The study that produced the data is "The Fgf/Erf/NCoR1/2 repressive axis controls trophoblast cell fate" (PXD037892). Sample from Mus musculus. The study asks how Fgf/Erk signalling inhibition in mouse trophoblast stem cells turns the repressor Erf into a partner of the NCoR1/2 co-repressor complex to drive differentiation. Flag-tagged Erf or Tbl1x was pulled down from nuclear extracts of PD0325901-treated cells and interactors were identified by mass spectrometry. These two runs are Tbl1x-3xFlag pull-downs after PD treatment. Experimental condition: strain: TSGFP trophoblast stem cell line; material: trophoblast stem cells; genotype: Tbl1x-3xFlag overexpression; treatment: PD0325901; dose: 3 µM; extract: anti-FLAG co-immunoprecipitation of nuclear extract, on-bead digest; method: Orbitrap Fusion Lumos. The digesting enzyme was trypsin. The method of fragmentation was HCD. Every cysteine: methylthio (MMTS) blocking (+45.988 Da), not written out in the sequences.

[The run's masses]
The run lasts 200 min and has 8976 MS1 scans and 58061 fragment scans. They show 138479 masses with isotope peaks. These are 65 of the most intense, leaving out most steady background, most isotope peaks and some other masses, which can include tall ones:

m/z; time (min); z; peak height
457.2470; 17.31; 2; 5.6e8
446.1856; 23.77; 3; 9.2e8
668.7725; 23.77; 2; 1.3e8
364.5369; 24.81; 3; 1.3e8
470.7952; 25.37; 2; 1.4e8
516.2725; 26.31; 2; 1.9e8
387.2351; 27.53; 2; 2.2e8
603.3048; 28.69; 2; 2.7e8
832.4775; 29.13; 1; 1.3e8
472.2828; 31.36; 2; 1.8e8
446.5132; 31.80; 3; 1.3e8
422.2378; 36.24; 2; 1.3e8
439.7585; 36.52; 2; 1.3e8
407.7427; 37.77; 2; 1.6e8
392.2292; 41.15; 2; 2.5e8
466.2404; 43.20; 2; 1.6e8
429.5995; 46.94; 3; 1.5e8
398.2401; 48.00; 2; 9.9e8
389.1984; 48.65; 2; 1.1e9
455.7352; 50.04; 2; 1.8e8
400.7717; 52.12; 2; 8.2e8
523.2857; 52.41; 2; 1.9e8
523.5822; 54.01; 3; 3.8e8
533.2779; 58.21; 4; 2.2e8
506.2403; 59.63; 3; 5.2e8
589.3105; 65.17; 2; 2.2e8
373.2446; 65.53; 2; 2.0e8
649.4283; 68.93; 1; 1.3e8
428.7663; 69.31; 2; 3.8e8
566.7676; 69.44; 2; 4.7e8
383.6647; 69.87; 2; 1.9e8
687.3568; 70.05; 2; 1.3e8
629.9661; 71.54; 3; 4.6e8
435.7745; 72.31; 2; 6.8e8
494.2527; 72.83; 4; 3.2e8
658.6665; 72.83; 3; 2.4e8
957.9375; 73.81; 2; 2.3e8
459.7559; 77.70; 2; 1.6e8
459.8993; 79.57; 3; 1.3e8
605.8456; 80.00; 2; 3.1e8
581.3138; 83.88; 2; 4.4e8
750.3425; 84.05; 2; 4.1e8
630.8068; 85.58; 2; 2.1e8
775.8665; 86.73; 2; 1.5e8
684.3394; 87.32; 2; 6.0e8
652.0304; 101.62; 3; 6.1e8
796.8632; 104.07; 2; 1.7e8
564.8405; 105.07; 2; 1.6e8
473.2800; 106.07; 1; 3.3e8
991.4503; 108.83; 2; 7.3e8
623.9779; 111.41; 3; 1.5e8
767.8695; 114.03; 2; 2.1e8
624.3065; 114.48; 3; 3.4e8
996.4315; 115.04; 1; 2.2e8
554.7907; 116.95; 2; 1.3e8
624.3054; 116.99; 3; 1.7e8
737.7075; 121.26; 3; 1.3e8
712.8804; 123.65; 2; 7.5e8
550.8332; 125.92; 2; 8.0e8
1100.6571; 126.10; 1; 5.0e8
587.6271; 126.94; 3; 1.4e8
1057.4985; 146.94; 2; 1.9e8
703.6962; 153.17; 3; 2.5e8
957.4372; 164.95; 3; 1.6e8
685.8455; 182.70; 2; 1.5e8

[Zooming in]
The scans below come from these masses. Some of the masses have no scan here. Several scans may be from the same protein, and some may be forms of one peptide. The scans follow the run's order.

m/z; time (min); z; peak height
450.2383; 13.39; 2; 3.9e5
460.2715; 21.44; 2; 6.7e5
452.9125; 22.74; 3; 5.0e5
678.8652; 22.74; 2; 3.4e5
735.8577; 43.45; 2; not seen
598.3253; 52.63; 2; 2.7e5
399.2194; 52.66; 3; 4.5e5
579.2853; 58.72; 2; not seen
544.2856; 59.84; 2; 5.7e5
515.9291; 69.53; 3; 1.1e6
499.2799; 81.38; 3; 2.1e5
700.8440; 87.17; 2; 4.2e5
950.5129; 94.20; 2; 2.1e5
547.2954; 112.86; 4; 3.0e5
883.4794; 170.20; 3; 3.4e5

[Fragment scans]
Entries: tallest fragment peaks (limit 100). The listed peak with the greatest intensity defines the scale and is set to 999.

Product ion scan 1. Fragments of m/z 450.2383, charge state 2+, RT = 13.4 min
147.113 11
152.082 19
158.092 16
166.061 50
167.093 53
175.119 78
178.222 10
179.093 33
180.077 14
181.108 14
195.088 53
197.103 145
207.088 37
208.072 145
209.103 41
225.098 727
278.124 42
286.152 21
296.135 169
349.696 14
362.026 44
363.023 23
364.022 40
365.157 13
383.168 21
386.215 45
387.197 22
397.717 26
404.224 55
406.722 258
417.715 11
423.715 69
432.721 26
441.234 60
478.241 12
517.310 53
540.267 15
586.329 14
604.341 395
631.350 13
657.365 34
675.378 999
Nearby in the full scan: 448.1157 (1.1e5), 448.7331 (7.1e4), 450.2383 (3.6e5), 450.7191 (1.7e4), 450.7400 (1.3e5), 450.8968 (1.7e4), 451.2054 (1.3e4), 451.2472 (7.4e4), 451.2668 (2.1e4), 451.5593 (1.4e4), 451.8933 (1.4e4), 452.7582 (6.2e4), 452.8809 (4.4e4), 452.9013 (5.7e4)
Rank 1: SHASLTQR
Assignment confidence: 99%
Close rivals: none
Source protein: Histone-lysine N-methyltransferase, H3 lysine-36 specific (Nsd1, O88491)
Matched peaks:
- 158.092: y1-NH3
- 175.119: y1
- 181.108: int HA-CO
- 197.103: a2
- 207.088: b2-H2O
- 209.103: int HA
- 225.098: b2
- 278.124: b3-H2O
- 286.152: y2-NH3
- 296.135: b3
- 365.157: b4-H2O
- 383.168: b4
- 386.215: y3-H2O
- 387.197: y3-NH3
- 397.717: y7-H2O^2
- 404.224: y3
- 406.722: y7^2
- 441.234: p-H2O^2
- 478.241: b5-H2O
- 517.310: y4
- 586.329: y5-H2O
- 604.341: y5
- 657.365: y6-H2O
- 675.378: y6

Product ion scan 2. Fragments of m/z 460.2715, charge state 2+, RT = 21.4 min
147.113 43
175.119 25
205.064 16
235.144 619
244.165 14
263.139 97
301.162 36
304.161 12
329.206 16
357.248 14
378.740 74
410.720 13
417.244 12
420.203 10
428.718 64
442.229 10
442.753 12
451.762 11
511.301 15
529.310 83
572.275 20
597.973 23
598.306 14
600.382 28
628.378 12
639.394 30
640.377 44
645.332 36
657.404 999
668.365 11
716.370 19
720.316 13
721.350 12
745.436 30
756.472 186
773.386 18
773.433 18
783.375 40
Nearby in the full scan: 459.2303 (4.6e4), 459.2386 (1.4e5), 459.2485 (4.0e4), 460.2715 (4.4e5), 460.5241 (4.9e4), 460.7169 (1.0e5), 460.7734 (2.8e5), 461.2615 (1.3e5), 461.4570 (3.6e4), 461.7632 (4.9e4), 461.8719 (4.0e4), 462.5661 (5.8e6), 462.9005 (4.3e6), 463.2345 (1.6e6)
Rank 1: YVGSRPIK
Assignment confidence: 99%
Close rivals: none
Source protein: RNA-binding protein 42 (Rbm42, Q91V81)
Matched peaks:
- 147.113: y1
- 235.144: a2
- 263.139: b2
- 301.162: int GSR
- 329.206: y6^2
- 357.248: y3
- 378.740: y7^2
- 451.762: p-NH3^2
- 600.382: y5
- 639.394: y6-H2O
- 640.377: y6-NH3
- 657.404: y6
- 745.436: a7
- 756.472: y7
- 773.433: b7

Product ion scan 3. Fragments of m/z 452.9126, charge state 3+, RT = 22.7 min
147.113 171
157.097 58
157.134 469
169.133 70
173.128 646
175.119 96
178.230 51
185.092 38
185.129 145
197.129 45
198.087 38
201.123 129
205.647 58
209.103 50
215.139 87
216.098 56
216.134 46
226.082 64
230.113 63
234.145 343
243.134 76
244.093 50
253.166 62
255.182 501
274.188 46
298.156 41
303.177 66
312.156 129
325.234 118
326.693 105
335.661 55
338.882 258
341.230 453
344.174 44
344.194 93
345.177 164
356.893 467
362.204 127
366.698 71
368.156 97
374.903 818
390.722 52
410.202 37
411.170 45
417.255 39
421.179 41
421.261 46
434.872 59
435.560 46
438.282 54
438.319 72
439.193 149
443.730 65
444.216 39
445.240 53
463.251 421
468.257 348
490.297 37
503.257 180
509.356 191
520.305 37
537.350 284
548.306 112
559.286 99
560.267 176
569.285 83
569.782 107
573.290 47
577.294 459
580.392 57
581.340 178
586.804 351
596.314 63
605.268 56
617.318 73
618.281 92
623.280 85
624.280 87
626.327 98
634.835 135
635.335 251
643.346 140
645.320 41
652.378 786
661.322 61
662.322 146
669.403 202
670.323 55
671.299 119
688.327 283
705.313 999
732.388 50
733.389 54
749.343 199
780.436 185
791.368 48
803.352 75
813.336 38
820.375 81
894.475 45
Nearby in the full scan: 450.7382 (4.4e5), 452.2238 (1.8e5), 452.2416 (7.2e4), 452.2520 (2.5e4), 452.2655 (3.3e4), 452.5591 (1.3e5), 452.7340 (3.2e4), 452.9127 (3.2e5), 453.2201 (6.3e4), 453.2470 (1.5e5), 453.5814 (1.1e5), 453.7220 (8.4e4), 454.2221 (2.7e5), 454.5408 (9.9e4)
Rank 1: ALRPVDQNTQSK
Assignment confidence: 99%
Close rivals: none
Source protein: Histone-lysine N-methyltransferase, H3 lysine-36 specific (Nsd1, O88491)
Matched peaks:
- 147.113: y1
- 157.134: a2
- 185.129: b2
- 216.134: y2-H2O
- 234.145: y2
- 312.156: int PVD
- 326.693: b6^2
- 341.230: b3
- 344.174: y6-H2O^2
- 344.194: y3-H2O
- 345.177: y3-NH3
- 362.204: y3
- 390.722: b7^2
- 438.282: b4
- 445.240: y4-H2O
- 463.251: y4
- 468.257: int RPVD
- 509.356: a5
- 537.350: b5
- 559.286: y5-H2O
- 560.267: y5-NH3
- 577.294: y5
- 586.804: y10^2
- 634.835: y11-NH3^2
- 643.346: y11^2
- 652.378: b6
- 688.327: y6-NH3
- 780.436: b7
- 803.352: y7-NH3
- 820.375: y7
- 894.475: b8

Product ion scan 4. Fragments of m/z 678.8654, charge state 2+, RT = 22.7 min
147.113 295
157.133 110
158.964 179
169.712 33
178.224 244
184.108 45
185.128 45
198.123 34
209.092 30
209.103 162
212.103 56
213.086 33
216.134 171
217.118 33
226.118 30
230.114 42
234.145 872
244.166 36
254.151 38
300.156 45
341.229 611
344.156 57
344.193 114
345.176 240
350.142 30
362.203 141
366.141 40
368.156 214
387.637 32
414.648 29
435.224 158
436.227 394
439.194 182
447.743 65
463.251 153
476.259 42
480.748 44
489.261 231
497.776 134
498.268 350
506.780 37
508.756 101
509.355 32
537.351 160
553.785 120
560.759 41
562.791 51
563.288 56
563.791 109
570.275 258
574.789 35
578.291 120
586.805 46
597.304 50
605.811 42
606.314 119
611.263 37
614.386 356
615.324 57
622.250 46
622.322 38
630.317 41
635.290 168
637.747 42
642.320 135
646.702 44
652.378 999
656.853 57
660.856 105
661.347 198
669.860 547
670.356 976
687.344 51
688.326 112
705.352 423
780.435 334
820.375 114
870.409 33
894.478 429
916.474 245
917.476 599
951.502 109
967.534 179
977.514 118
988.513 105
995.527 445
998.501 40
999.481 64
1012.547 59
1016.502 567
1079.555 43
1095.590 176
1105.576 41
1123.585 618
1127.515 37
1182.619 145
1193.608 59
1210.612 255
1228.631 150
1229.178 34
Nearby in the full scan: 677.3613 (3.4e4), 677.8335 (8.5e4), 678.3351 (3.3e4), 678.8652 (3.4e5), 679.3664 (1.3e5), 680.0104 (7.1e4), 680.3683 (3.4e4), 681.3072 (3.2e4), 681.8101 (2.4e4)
Same neutral mass as scan 3, at another charge and at about the same time. The peaks in common include that scan's b7, b8, y1, y2, y3, y4, y7 and y10^2.
Rank 1: ALRPVDQNTQSK
Assignment confidence: 99%
Close rivals: none
Source protein: Histone-lysine N-methyltransferase, H3 lysine-36 specific (Nsd1, O88491)
Matched peaks:
- 147.113: y1
- 157.133: a2
- 185.128: b2
- 212.103: int TQ-H2O
- 216.134: y2-H2O
- 217.118: y2-NH3
- 230.114: int TQ
- 234.145: y2
- 341.229: b3
- 344.156: int QNT
- 344.193: y3-H2O
- 345.176: y3-NH3
- 362.203: y3
- 447.743: b8^2
- 463.251: y4
- 489.261: b9-H2O^2
- 498.268: b9^2
- 508.756: y9^2
- 509.355: a5
- 537.351: b5
- 553.785: b10-NH3^2
- 578.291: y10-NH3^2
- 586.805: y10^2
- 597.304: b11-NH3^2
- 605.811: b11^2
- 652.378: b6
- 669.860: p-H2O^2
- 670.356: p-NH3^2
- 687.344: y6-H2O
- 688.326: y6-NH3
- 705.352: y6
- 780.435: b7
- 820.375: y7
- 894.478: b8
- 967.534: a9
- 977.514: b9-H2O
- 995.527: b9
- 999.481: y9-NH3
- 1016.502: y9
- 1095.590: a10
- 1105.576: b10-H2O
- 1123.585: b10
- 1182.619: a11
- 1210.612: b11

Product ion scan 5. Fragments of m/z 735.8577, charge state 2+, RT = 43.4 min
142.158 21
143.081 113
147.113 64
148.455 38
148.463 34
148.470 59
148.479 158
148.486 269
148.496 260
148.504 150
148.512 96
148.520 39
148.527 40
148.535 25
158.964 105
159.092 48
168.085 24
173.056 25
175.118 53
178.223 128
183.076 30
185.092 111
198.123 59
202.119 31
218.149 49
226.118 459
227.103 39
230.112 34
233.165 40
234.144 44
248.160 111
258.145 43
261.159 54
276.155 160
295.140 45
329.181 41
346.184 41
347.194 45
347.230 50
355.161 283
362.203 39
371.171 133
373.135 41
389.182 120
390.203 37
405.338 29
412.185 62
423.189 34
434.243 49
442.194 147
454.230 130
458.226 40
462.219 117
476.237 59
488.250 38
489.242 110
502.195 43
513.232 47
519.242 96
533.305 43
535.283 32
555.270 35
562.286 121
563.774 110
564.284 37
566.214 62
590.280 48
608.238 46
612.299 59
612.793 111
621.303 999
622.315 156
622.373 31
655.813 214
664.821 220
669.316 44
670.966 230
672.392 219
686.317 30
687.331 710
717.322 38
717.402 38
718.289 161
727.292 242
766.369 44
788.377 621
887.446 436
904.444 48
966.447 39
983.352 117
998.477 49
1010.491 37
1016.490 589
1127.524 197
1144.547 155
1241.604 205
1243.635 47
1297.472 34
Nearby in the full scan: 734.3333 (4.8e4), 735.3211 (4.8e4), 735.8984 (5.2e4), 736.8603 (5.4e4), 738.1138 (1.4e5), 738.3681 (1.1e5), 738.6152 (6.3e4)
Rank 1: AASPQEVTPQADEK
Assignment confidence: 98%
Close rivals: none
Source protein: Histone-lysine N-methyltransferase, H3 lysine-36 specific (Nsd1, O88491)
Matched peaks:
- 143.081: b2
- 147.113: y1
- 185.092: int SP
- 198.123: int PQ-CO
- 202.119: a3
- 226.118: int PQ
- 230.112: b3
- 258.145: y2-H2O
- 276.155: y2
- 355.161: int PQE
- 412.185: int PQAD
- 442.194: int SPQE
- 454.230: int PQEV
- 458.226: int QEVT
- 462.219: y4
- 563.774: y10-H2O^2
- 590.280: y5
- 612.299: y11-H2O^2
- 612.793: y11-NH3^2
- 621.303: y11^2
- 655.813: y12-H2O^2
- 664.821: y12^2
- 669.316: y6-H2O
- 687.331: y6
- 766.369: b8-H2O
- 788.377: y7
- 887.446: y8
- 998.477: y9-H2O
- 1016.490: y9
- 1127.524: y10-NH3
- 1144.547: y10
- 1241.604: y11

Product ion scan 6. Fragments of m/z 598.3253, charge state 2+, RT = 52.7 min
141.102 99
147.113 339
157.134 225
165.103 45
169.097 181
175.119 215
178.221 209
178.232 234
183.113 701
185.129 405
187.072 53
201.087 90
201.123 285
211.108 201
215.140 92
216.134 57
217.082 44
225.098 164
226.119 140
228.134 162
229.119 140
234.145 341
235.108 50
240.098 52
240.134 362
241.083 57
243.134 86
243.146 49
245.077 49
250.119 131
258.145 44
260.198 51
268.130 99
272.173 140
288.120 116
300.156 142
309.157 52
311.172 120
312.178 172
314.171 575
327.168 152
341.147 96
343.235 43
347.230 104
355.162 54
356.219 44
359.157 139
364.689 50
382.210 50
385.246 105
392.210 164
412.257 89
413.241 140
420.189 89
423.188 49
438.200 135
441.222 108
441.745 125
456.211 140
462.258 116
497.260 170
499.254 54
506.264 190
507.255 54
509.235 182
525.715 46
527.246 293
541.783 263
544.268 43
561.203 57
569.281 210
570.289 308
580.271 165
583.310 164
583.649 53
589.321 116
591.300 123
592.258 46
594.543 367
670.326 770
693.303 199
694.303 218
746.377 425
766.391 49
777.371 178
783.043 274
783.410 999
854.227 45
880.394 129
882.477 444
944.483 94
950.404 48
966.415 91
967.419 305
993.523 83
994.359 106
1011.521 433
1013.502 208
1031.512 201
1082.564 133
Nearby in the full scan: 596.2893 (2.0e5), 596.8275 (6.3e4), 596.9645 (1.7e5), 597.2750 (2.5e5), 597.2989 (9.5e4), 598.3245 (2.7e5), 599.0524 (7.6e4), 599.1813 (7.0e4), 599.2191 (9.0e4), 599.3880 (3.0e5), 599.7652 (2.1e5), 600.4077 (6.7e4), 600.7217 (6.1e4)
Rank 1: LAEVLTQEHR
Assignment confidence: 99%
Close rivals: none
Source protein: Nucleolar protein 6 (Nol6, Q8R5K4)
Matched peaks:
- 157.134: a2
- 175.119: y1
- 185.129: b2
- 300.156: int AEV
- 312.178: y2
- 314.171: b3
- 341.147: int TQE-H2O
- 359.157: int TQE
- 385.246: a4
- 392.210: y6^2
- 413.241: b4
- 441.222: y3
- 441.745: y7^2
- 497.260: y8-H2O^2
- 506.264: y8^2
- 541.783: y9^2
- 569.281: y4
- 589.321: p-H2O^2
- 670.326: y5
- 766.391: y6-NH3
- 783.410: y6
- 882.477: y7
- 993.523: y8-H2O
- 1011.521: y8
- 1082.564: y9

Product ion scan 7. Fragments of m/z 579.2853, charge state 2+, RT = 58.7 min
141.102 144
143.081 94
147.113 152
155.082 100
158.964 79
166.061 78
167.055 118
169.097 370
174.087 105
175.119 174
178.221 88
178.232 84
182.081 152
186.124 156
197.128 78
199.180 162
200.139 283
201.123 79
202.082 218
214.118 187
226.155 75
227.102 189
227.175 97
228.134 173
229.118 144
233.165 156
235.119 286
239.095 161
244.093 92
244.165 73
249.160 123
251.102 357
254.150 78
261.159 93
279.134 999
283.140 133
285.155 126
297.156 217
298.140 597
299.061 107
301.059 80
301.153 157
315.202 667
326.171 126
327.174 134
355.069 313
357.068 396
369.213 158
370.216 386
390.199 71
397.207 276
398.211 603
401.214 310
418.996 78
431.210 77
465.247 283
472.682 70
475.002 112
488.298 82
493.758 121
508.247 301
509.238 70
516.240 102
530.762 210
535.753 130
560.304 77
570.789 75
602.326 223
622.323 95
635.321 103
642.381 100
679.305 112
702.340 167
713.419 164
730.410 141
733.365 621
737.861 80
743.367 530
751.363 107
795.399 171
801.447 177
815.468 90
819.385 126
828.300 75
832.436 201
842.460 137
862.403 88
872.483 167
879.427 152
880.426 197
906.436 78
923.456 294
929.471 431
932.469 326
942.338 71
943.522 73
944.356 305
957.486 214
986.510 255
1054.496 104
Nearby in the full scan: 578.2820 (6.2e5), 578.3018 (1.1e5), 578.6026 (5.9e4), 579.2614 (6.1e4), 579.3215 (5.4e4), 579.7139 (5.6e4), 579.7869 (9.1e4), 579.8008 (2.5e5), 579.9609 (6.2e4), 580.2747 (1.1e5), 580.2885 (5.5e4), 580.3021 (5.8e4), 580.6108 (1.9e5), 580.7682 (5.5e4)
Rank 1: not identified
Several fragments fit a peptide of similar m/z: NSDEADLVPAK/2 at m/z 579.79, with y1 147.113, b2 202.082, y3 315.202, y6 642.381, y7 713.419, y8 842.460, y9 957.486

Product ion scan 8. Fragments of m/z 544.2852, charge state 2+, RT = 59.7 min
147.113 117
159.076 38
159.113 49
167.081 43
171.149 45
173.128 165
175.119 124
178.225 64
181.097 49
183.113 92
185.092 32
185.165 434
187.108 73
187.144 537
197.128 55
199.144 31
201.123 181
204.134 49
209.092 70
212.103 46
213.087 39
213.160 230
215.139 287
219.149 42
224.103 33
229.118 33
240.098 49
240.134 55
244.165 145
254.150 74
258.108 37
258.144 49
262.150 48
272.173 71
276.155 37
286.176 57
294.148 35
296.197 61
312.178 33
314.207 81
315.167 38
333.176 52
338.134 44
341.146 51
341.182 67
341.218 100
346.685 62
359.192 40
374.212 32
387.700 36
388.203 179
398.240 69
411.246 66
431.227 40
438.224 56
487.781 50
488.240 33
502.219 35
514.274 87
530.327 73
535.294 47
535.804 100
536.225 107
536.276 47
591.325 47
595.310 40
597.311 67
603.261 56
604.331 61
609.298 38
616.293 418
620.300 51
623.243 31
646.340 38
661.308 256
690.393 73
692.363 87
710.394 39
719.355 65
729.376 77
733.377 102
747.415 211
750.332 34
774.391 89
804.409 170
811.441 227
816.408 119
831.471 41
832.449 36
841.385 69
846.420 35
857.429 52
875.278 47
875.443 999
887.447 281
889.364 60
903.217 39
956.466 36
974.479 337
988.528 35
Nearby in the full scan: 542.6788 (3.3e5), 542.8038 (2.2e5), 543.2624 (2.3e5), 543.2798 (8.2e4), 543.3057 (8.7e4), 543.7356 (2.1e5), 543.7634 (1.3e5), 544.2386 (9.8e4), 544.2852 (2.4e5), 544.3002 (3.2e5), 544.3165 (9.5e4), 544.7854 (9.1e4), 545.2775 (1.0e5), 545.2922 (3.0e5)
Rank 1: ISASLPNEEK
Assignment confidence: 99%
Close rivals: none
Source protein: Histone-lysine N-methyltransferase, H3 lysine-36 specific (Nsd1, O88491)
Matched peaks:
- 147.113: y1
- 173.128: a2
- 183.113: b2-H2O
- 201.123: b2
- 244.165: a3
- 254.150: b3-H2O
- 258.144: y2-H2O
- 276.155: y2
- 341.146: int PNE
- 341.182: b4-H2O
- 359.192: b4
- 502.219: y4-NH3
- 616.293: y5
- 729.376: y6
- 816.408: y7
- 887.447: y8
- 956.466: y9-H2O
- 974.479: y9

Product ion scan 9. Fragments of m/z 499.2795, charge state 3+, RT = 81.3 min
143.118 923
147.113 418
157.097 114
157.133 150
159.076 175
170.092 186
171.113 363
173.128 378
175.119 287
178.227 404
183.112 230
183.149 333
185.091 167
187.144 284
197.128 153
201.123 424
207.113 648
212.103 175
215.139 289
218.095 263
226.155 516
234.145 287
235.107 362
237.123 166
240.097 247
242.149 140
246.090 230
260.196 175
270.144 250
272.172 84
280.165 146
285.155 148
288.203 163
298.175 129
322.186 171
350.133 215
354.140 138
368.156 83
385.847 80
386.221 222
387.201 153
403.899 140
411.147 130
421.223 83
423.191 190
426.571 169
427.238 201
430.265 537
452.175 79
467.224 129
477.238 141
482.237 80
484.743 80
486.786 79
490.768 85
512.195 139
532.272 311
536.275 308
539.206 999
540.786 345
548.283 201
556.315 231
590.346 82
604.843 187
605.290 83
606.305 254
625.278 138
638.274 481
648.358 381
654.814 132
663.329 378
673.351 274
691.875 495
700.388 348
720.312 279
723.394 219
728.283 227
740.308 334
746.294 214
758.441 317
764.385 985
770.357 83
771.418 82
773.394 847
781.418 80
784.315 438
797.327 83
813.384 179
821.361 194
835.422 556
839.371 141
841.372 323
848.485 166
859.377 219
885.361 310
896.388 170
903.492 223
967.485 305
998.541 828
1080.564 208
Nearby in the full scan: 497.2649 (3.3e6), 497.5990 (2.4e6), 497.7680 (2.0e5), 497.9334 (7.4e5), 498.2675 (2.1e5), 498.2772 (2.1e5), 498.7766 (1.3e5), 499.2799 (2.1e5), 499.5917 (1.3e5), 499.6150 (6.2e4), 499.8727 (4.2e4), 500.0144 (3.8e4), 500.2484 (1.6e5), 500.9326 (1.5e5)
Rank 1: ISSPIPKPQPEFR
Assignment confidence: 99%
Close rivals: none
Source protein: Histone-lysine N-methyltransferase, H3 lysine-36 specific (Nsd1, O88491)
Matched peaks:
- 173.128: a2
- 175.119: y1
- 183.112: b2-H2O
- 201.123: b2
- 270.144: b3-H2O
- 322.186: y2
- 387.201: y6^2
- 490.768: y8-H2O^2
- 548.283: y4
- 556.315: y9^2
- 604.843: y10^2
- 648.358: y11^2
- 691.875: y12^2
- 773.394: y6
- 998.541: y8

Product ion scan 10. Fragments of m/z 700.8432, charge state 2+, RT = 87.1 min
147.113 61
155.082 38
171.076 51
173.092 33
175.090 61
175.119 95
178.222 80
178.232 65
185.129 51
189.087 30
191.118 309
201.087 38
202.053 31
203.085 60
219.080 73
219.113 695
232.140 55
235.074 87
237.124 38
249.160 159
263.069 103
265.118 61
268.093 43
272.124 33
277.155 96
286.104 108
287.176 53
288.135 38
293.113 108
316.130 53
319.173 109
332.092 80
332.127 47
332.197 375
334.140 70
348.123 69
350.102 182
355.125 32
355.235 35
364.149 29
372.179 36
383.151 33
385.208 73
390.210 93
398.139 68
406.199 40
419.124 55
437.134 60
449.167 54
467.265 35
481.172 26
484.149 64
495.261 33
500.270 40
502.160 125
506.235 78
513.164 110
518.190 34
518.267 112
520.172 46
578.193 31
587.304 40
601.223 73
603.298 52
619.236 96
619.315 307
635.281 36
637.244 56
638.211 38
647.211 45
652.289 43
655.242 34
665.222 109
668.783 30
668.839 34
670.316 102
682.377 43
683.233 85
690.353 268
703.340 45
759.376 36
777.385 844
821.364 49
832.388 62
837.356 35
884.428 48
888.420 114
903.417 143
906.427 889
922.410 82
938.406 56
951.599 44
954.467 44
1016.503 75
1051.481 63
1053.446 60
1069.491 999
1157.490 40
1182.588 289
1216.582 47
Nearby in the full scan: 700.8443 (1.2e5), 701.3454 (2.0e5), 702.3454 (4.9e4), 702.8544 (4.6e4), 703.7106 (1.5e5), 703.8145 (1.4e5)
Rank 1: AFLYESATQASGR
Assignment confidence: 99%
Close rivals: none
Source protein: Histone-lysine N-methyltransferase, H3 lysine-36 specific (Nsd1, O88491)
Matched peaks:
- 155.082: int AT-H2O
- 173.092: int AT
- 175.119: y1
- 191.118: a2
- 219.113: b2
- 232.140: y2
- 249.160: int LY-CO
- 265.118: int YE-CO
- 277.155: int LY
- 293.113: int YE
- 319.173: y3
- 332.197: b3
- 390.210: y4
- 406.199: int LYE
- 467.265: a4
- 495.261: b4
- 518.267: y5
- 619.315: y6
- 690.353: y7
- 759.376: y8-H2O
- 777.385: y8
- 888.420: y9-H2O
- 906.427: y9
- 1051.481: y10-H2O
- 1069.491: y10

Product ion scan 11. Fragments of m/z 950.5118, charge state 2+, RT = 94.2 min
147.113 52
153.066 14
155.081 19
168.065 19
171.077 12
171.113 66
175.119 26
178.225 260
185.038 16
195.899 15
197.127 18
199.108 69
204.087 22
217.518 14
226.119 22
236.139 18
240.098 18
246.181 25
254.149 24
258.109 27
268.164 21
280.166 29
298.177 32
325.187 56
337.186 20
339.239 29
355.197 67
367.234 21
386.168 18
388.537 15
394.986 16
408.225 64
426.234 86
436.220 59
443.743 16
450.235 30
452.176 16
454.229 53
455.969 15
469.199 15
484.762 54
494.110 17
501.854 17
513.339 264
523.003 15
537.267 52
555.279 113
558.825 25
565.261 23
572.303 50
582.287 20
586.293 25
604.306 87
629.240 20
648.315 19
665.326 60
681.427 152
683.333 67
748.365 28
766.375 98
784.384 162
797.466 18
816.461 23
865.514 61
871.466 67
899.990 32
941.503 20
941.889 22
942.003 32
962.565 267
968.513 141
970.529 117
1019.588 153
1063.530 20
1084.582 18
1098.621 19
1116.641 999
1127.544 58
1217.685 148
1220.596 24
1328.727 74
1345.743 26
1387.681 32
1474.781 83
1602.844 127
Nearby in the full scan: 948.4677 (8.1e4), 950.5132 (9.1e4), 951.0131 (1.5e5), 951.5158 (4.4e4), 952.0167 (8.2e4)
Rank 1: TPVGAEQTPGPPSPAPGLVK
Assignment confidence: 99%
Close rivals: none
Source protein: Histone-lysine N-methyltransferase, H3 lysine-36 specific (Nsd1, O88491)
Matched peaks:
- 147.113: y1
- 155.081: int PG
- 171.113: a2
- 197.127: int PV
- 199.108: b2
- 226.119: int APG
- 240.098: int EQ-H2O
- 246.181: y2
- 254.149: int PVG
- 258.109: int EQ
- 268.164: int PGL
- 280.166: b3-H2O
- 298.177: b3
- 325.187: int PVGA
- 337.186: b4-H2O
- 355.197: b4
- 367.234: int PGLV
- 386.168: int GAEQ
- 408.225: b5-H2O
- 426.234: b5
- 436.220: int PGPPS
- 450.235: int PPSPA
- 454.229: int PVGAE
- 513.339: y5
- 537.267: b6-H2O
- 555.279: b6
- 558.825: y12^2
- 582.287: int PVGAEQ
- 665.326: b7-H2O
- 681.427: y7
- 683.333: b7
- 766.375: b8-H2O
- 784.384: b8
- 865.514: y9
- 899.990: y19^2
- 941.503: p-H2O^2
- 942.003: p-NH3^2
- 962.565: y10
- 1019.588: y11
- 1098.621: y12-H2O
- 1116.641: y12
- 1217.685: y13
- 1328.727: y14-NH3
- 1345.743: y14
- 1387.681: b15
- 1474.781: y15
- 1602.844: y17

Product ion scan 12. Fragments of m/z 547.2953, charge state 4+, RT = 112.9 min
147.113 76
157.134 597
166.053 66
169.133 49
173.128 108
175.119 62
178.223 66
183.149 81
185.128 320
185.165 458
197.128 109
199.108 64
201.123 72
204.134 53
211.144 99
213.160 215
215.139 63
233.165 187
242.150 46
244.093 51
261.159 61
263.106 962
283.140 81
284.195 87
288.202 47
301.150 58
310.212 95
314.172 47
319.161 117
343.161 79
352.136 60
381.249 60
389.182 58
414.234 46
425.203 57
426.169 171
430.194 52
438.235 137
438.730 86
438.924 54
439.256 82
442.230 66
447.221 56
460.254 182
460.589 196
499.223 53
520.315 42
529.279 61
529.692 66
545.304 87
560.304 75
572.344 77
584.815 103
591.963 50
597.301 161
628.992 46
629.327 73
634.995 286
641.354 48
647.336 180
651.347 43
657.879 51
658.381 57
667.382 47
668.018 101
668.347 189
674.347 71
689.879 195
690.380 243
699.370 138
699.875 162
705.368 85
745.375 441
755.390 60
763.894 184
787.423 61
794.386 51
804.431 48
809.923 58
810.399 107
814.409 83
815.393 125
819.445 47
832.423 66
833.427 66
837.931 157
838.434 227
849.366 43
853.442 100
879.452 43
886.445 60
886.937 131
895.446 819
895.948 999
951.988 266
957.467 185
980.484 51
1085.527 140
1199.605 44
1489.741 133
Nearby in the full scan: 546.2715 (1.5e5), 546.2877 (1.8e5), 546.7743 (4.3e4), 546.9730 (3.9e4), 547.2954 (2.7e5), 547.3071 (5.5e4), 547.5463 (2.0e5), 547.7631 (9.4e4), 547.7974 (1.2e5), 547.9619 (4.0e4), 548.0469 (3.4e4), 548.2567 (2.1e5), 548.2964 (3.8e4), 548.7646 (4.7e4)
Rank 1: ALVLN(+0.98)GKPGHLQFYSLQGDK
Assignment confidence: 85%
Close rivals: none
Source protein: WD repeat-containing protein 75 (Wdr75, Q3U821)
Matched peaks:
- 147.113: y1
- 157.134: a2
- 185.128: b2
- 284.195: b3
- 301.150: y3-H2O
- 319.161: y3
- 414.234: int LN(+0.98)GK
- 430.194: y4-NH3
- 447.221: y4
- 560.304: y5
- 597.301: y16^3
- 629.327: y6-H2O
- 634.995: y17^3
- 647.336: y6
- 668.018: y18^3
- 668.347: y18^3 M+1
- 745.375: y13^2
- 810.399: y7
- 837.931: y15^2
- 838.434: y15^2 M+1
- 886.445: y16-H2O^2
- 886.937: y16-NH3^2
- 895.446: y16^2
- 895.948: y16^2 M+1
- 951.988: y17^2
- 957.467: y8
- 1085.527: y9
- 1489.741: y13

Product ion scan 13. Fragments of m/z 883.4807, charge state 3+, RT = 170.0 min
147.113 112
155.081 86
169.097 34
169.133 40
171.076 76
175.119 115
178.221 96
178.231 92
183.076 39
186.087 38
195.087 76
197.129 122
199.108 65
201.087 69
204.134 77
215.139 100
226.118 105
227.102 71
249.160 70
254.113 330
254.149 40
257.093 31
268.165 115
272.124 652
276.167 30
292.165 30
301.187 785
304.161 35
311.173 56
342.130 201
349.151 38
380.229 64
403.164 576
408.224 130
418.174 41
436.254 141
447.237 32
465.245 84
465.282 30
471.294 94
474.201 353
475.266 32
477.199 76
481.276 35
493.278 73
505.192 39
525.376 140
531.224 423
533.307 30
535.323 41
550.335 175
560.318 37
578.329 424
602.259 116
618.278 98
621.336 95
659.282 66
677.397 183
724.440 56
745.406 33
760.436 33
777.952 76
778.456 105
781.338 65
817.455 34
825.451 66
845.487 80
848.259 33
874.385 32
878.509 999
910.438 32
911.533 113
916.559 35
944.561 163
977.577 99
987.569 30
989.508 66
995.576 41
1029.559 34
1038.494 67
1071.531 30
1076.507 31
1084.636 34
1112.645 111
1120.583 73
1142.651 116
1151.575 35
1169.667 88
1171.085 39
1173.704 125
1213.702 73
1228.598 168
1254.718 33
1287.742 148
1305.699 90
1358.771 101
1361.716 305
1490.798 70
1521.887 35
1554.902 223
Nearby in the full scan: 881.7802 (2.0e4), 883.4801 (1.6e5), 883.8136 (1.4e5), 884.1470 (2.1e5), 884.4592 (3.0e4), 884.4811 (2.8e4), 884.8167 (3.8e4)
Rank 1: (+42.01)-ASAMAGAGPAPGLPVAGGPVVPGPGVGIPGK
Assignment confidence: 99%
Close rivals: none
Source protein: RNA-binding protein 42 (Rbm42, Q91V81)
Matched peaks:
- 147.113: y1
- 155.081: int GP
- 169.097: int PA
- 169.133: int PV-CO
- 183.076: b2-H2O
- 186.087: int GAG
- 197.129: int PV
- 201.087: b2
- 204.134: y2
- 226.118: int AGP
- 254.113: b3-H2O
- 254.149: int GPV
- 268.165: int PGL
- 272.124: b3
- 301.187: y3
- 311.173: int GGPV
- 403.164: b4
- 408.224: int PGPGV
- 436.254: int PAPGL
- 465.245: int PGPGVG
- 471.294: y5
- 474.201: b5
- 531.224: b6
- 533.307: int PAPGLP
- 535.323: int PGLPVA
- 602.259: b7
- 659.282: b8
- 724.440: y8
- 777.952: y18^2
- 778.456: y18^2 M+1
- 878.509: y10
- 911.533: y21^2
- 977.577: y11
- 995.576: y23^2
- 1173.704: y13
- 1213.702: y14-NH3
- 1287.742: y15
- 1358.771: y16
- 1554.902: y18

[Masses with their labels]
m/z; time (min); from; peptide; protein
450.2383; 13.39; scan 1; SHASLTQR; Nsd1
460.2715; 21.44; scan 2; YVGSRPIK; Rbm42
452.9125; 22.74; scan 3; ALRPVDQNTQSK; Nsd1
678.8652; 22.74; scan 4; ALRPVDQNTQSK; Nsd1
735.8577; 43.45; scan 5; AASPQEVTPQADEK; Nsd1
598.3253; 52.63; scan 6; LAEVLTQEHR; Nol6
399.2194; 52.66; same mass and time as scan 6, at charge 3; LAEVLTQEHR; Nol6
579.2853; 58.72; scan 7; unknown; -
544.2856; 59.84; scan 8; ISASLPNEEK; Nsd1
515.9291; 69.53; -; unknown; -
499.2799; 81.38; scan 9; ISSPIPKPQPEFR; Nsd1
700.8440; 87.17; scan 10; AFLYESATQASGR; Nsd1
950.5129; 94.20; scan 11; TPVGAEQTPGPPSPAPGLVK; Nsd1
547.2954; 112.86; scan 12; ALVLN(+0.98)GKPGHLQFYSLQGDK; Wdr75
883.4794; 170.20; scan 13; (+42.01)-ASAMAGAGPAPGLPVAGGPVVPGPGVGIPGK; Rbm42

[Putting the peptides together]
- Scans 1, 3, 4, 5, 8, 9, 10 and 11: 7 peptides of Histone-lysine N-methyltransferase, H3 lysine-36 specific (Nsd1, O88491). These scans cover residues 631-643, 2308-2315, 2336-2347, 2367-2380, 2444-2476 and 2499-2508 of its 2588 residues.
- Scans 2 and 13: 2 peptides of RNA-binding protein 42 (Rbm42, Q91V81). These scans cover residues 2-32 and 444-451 of its 478 residues.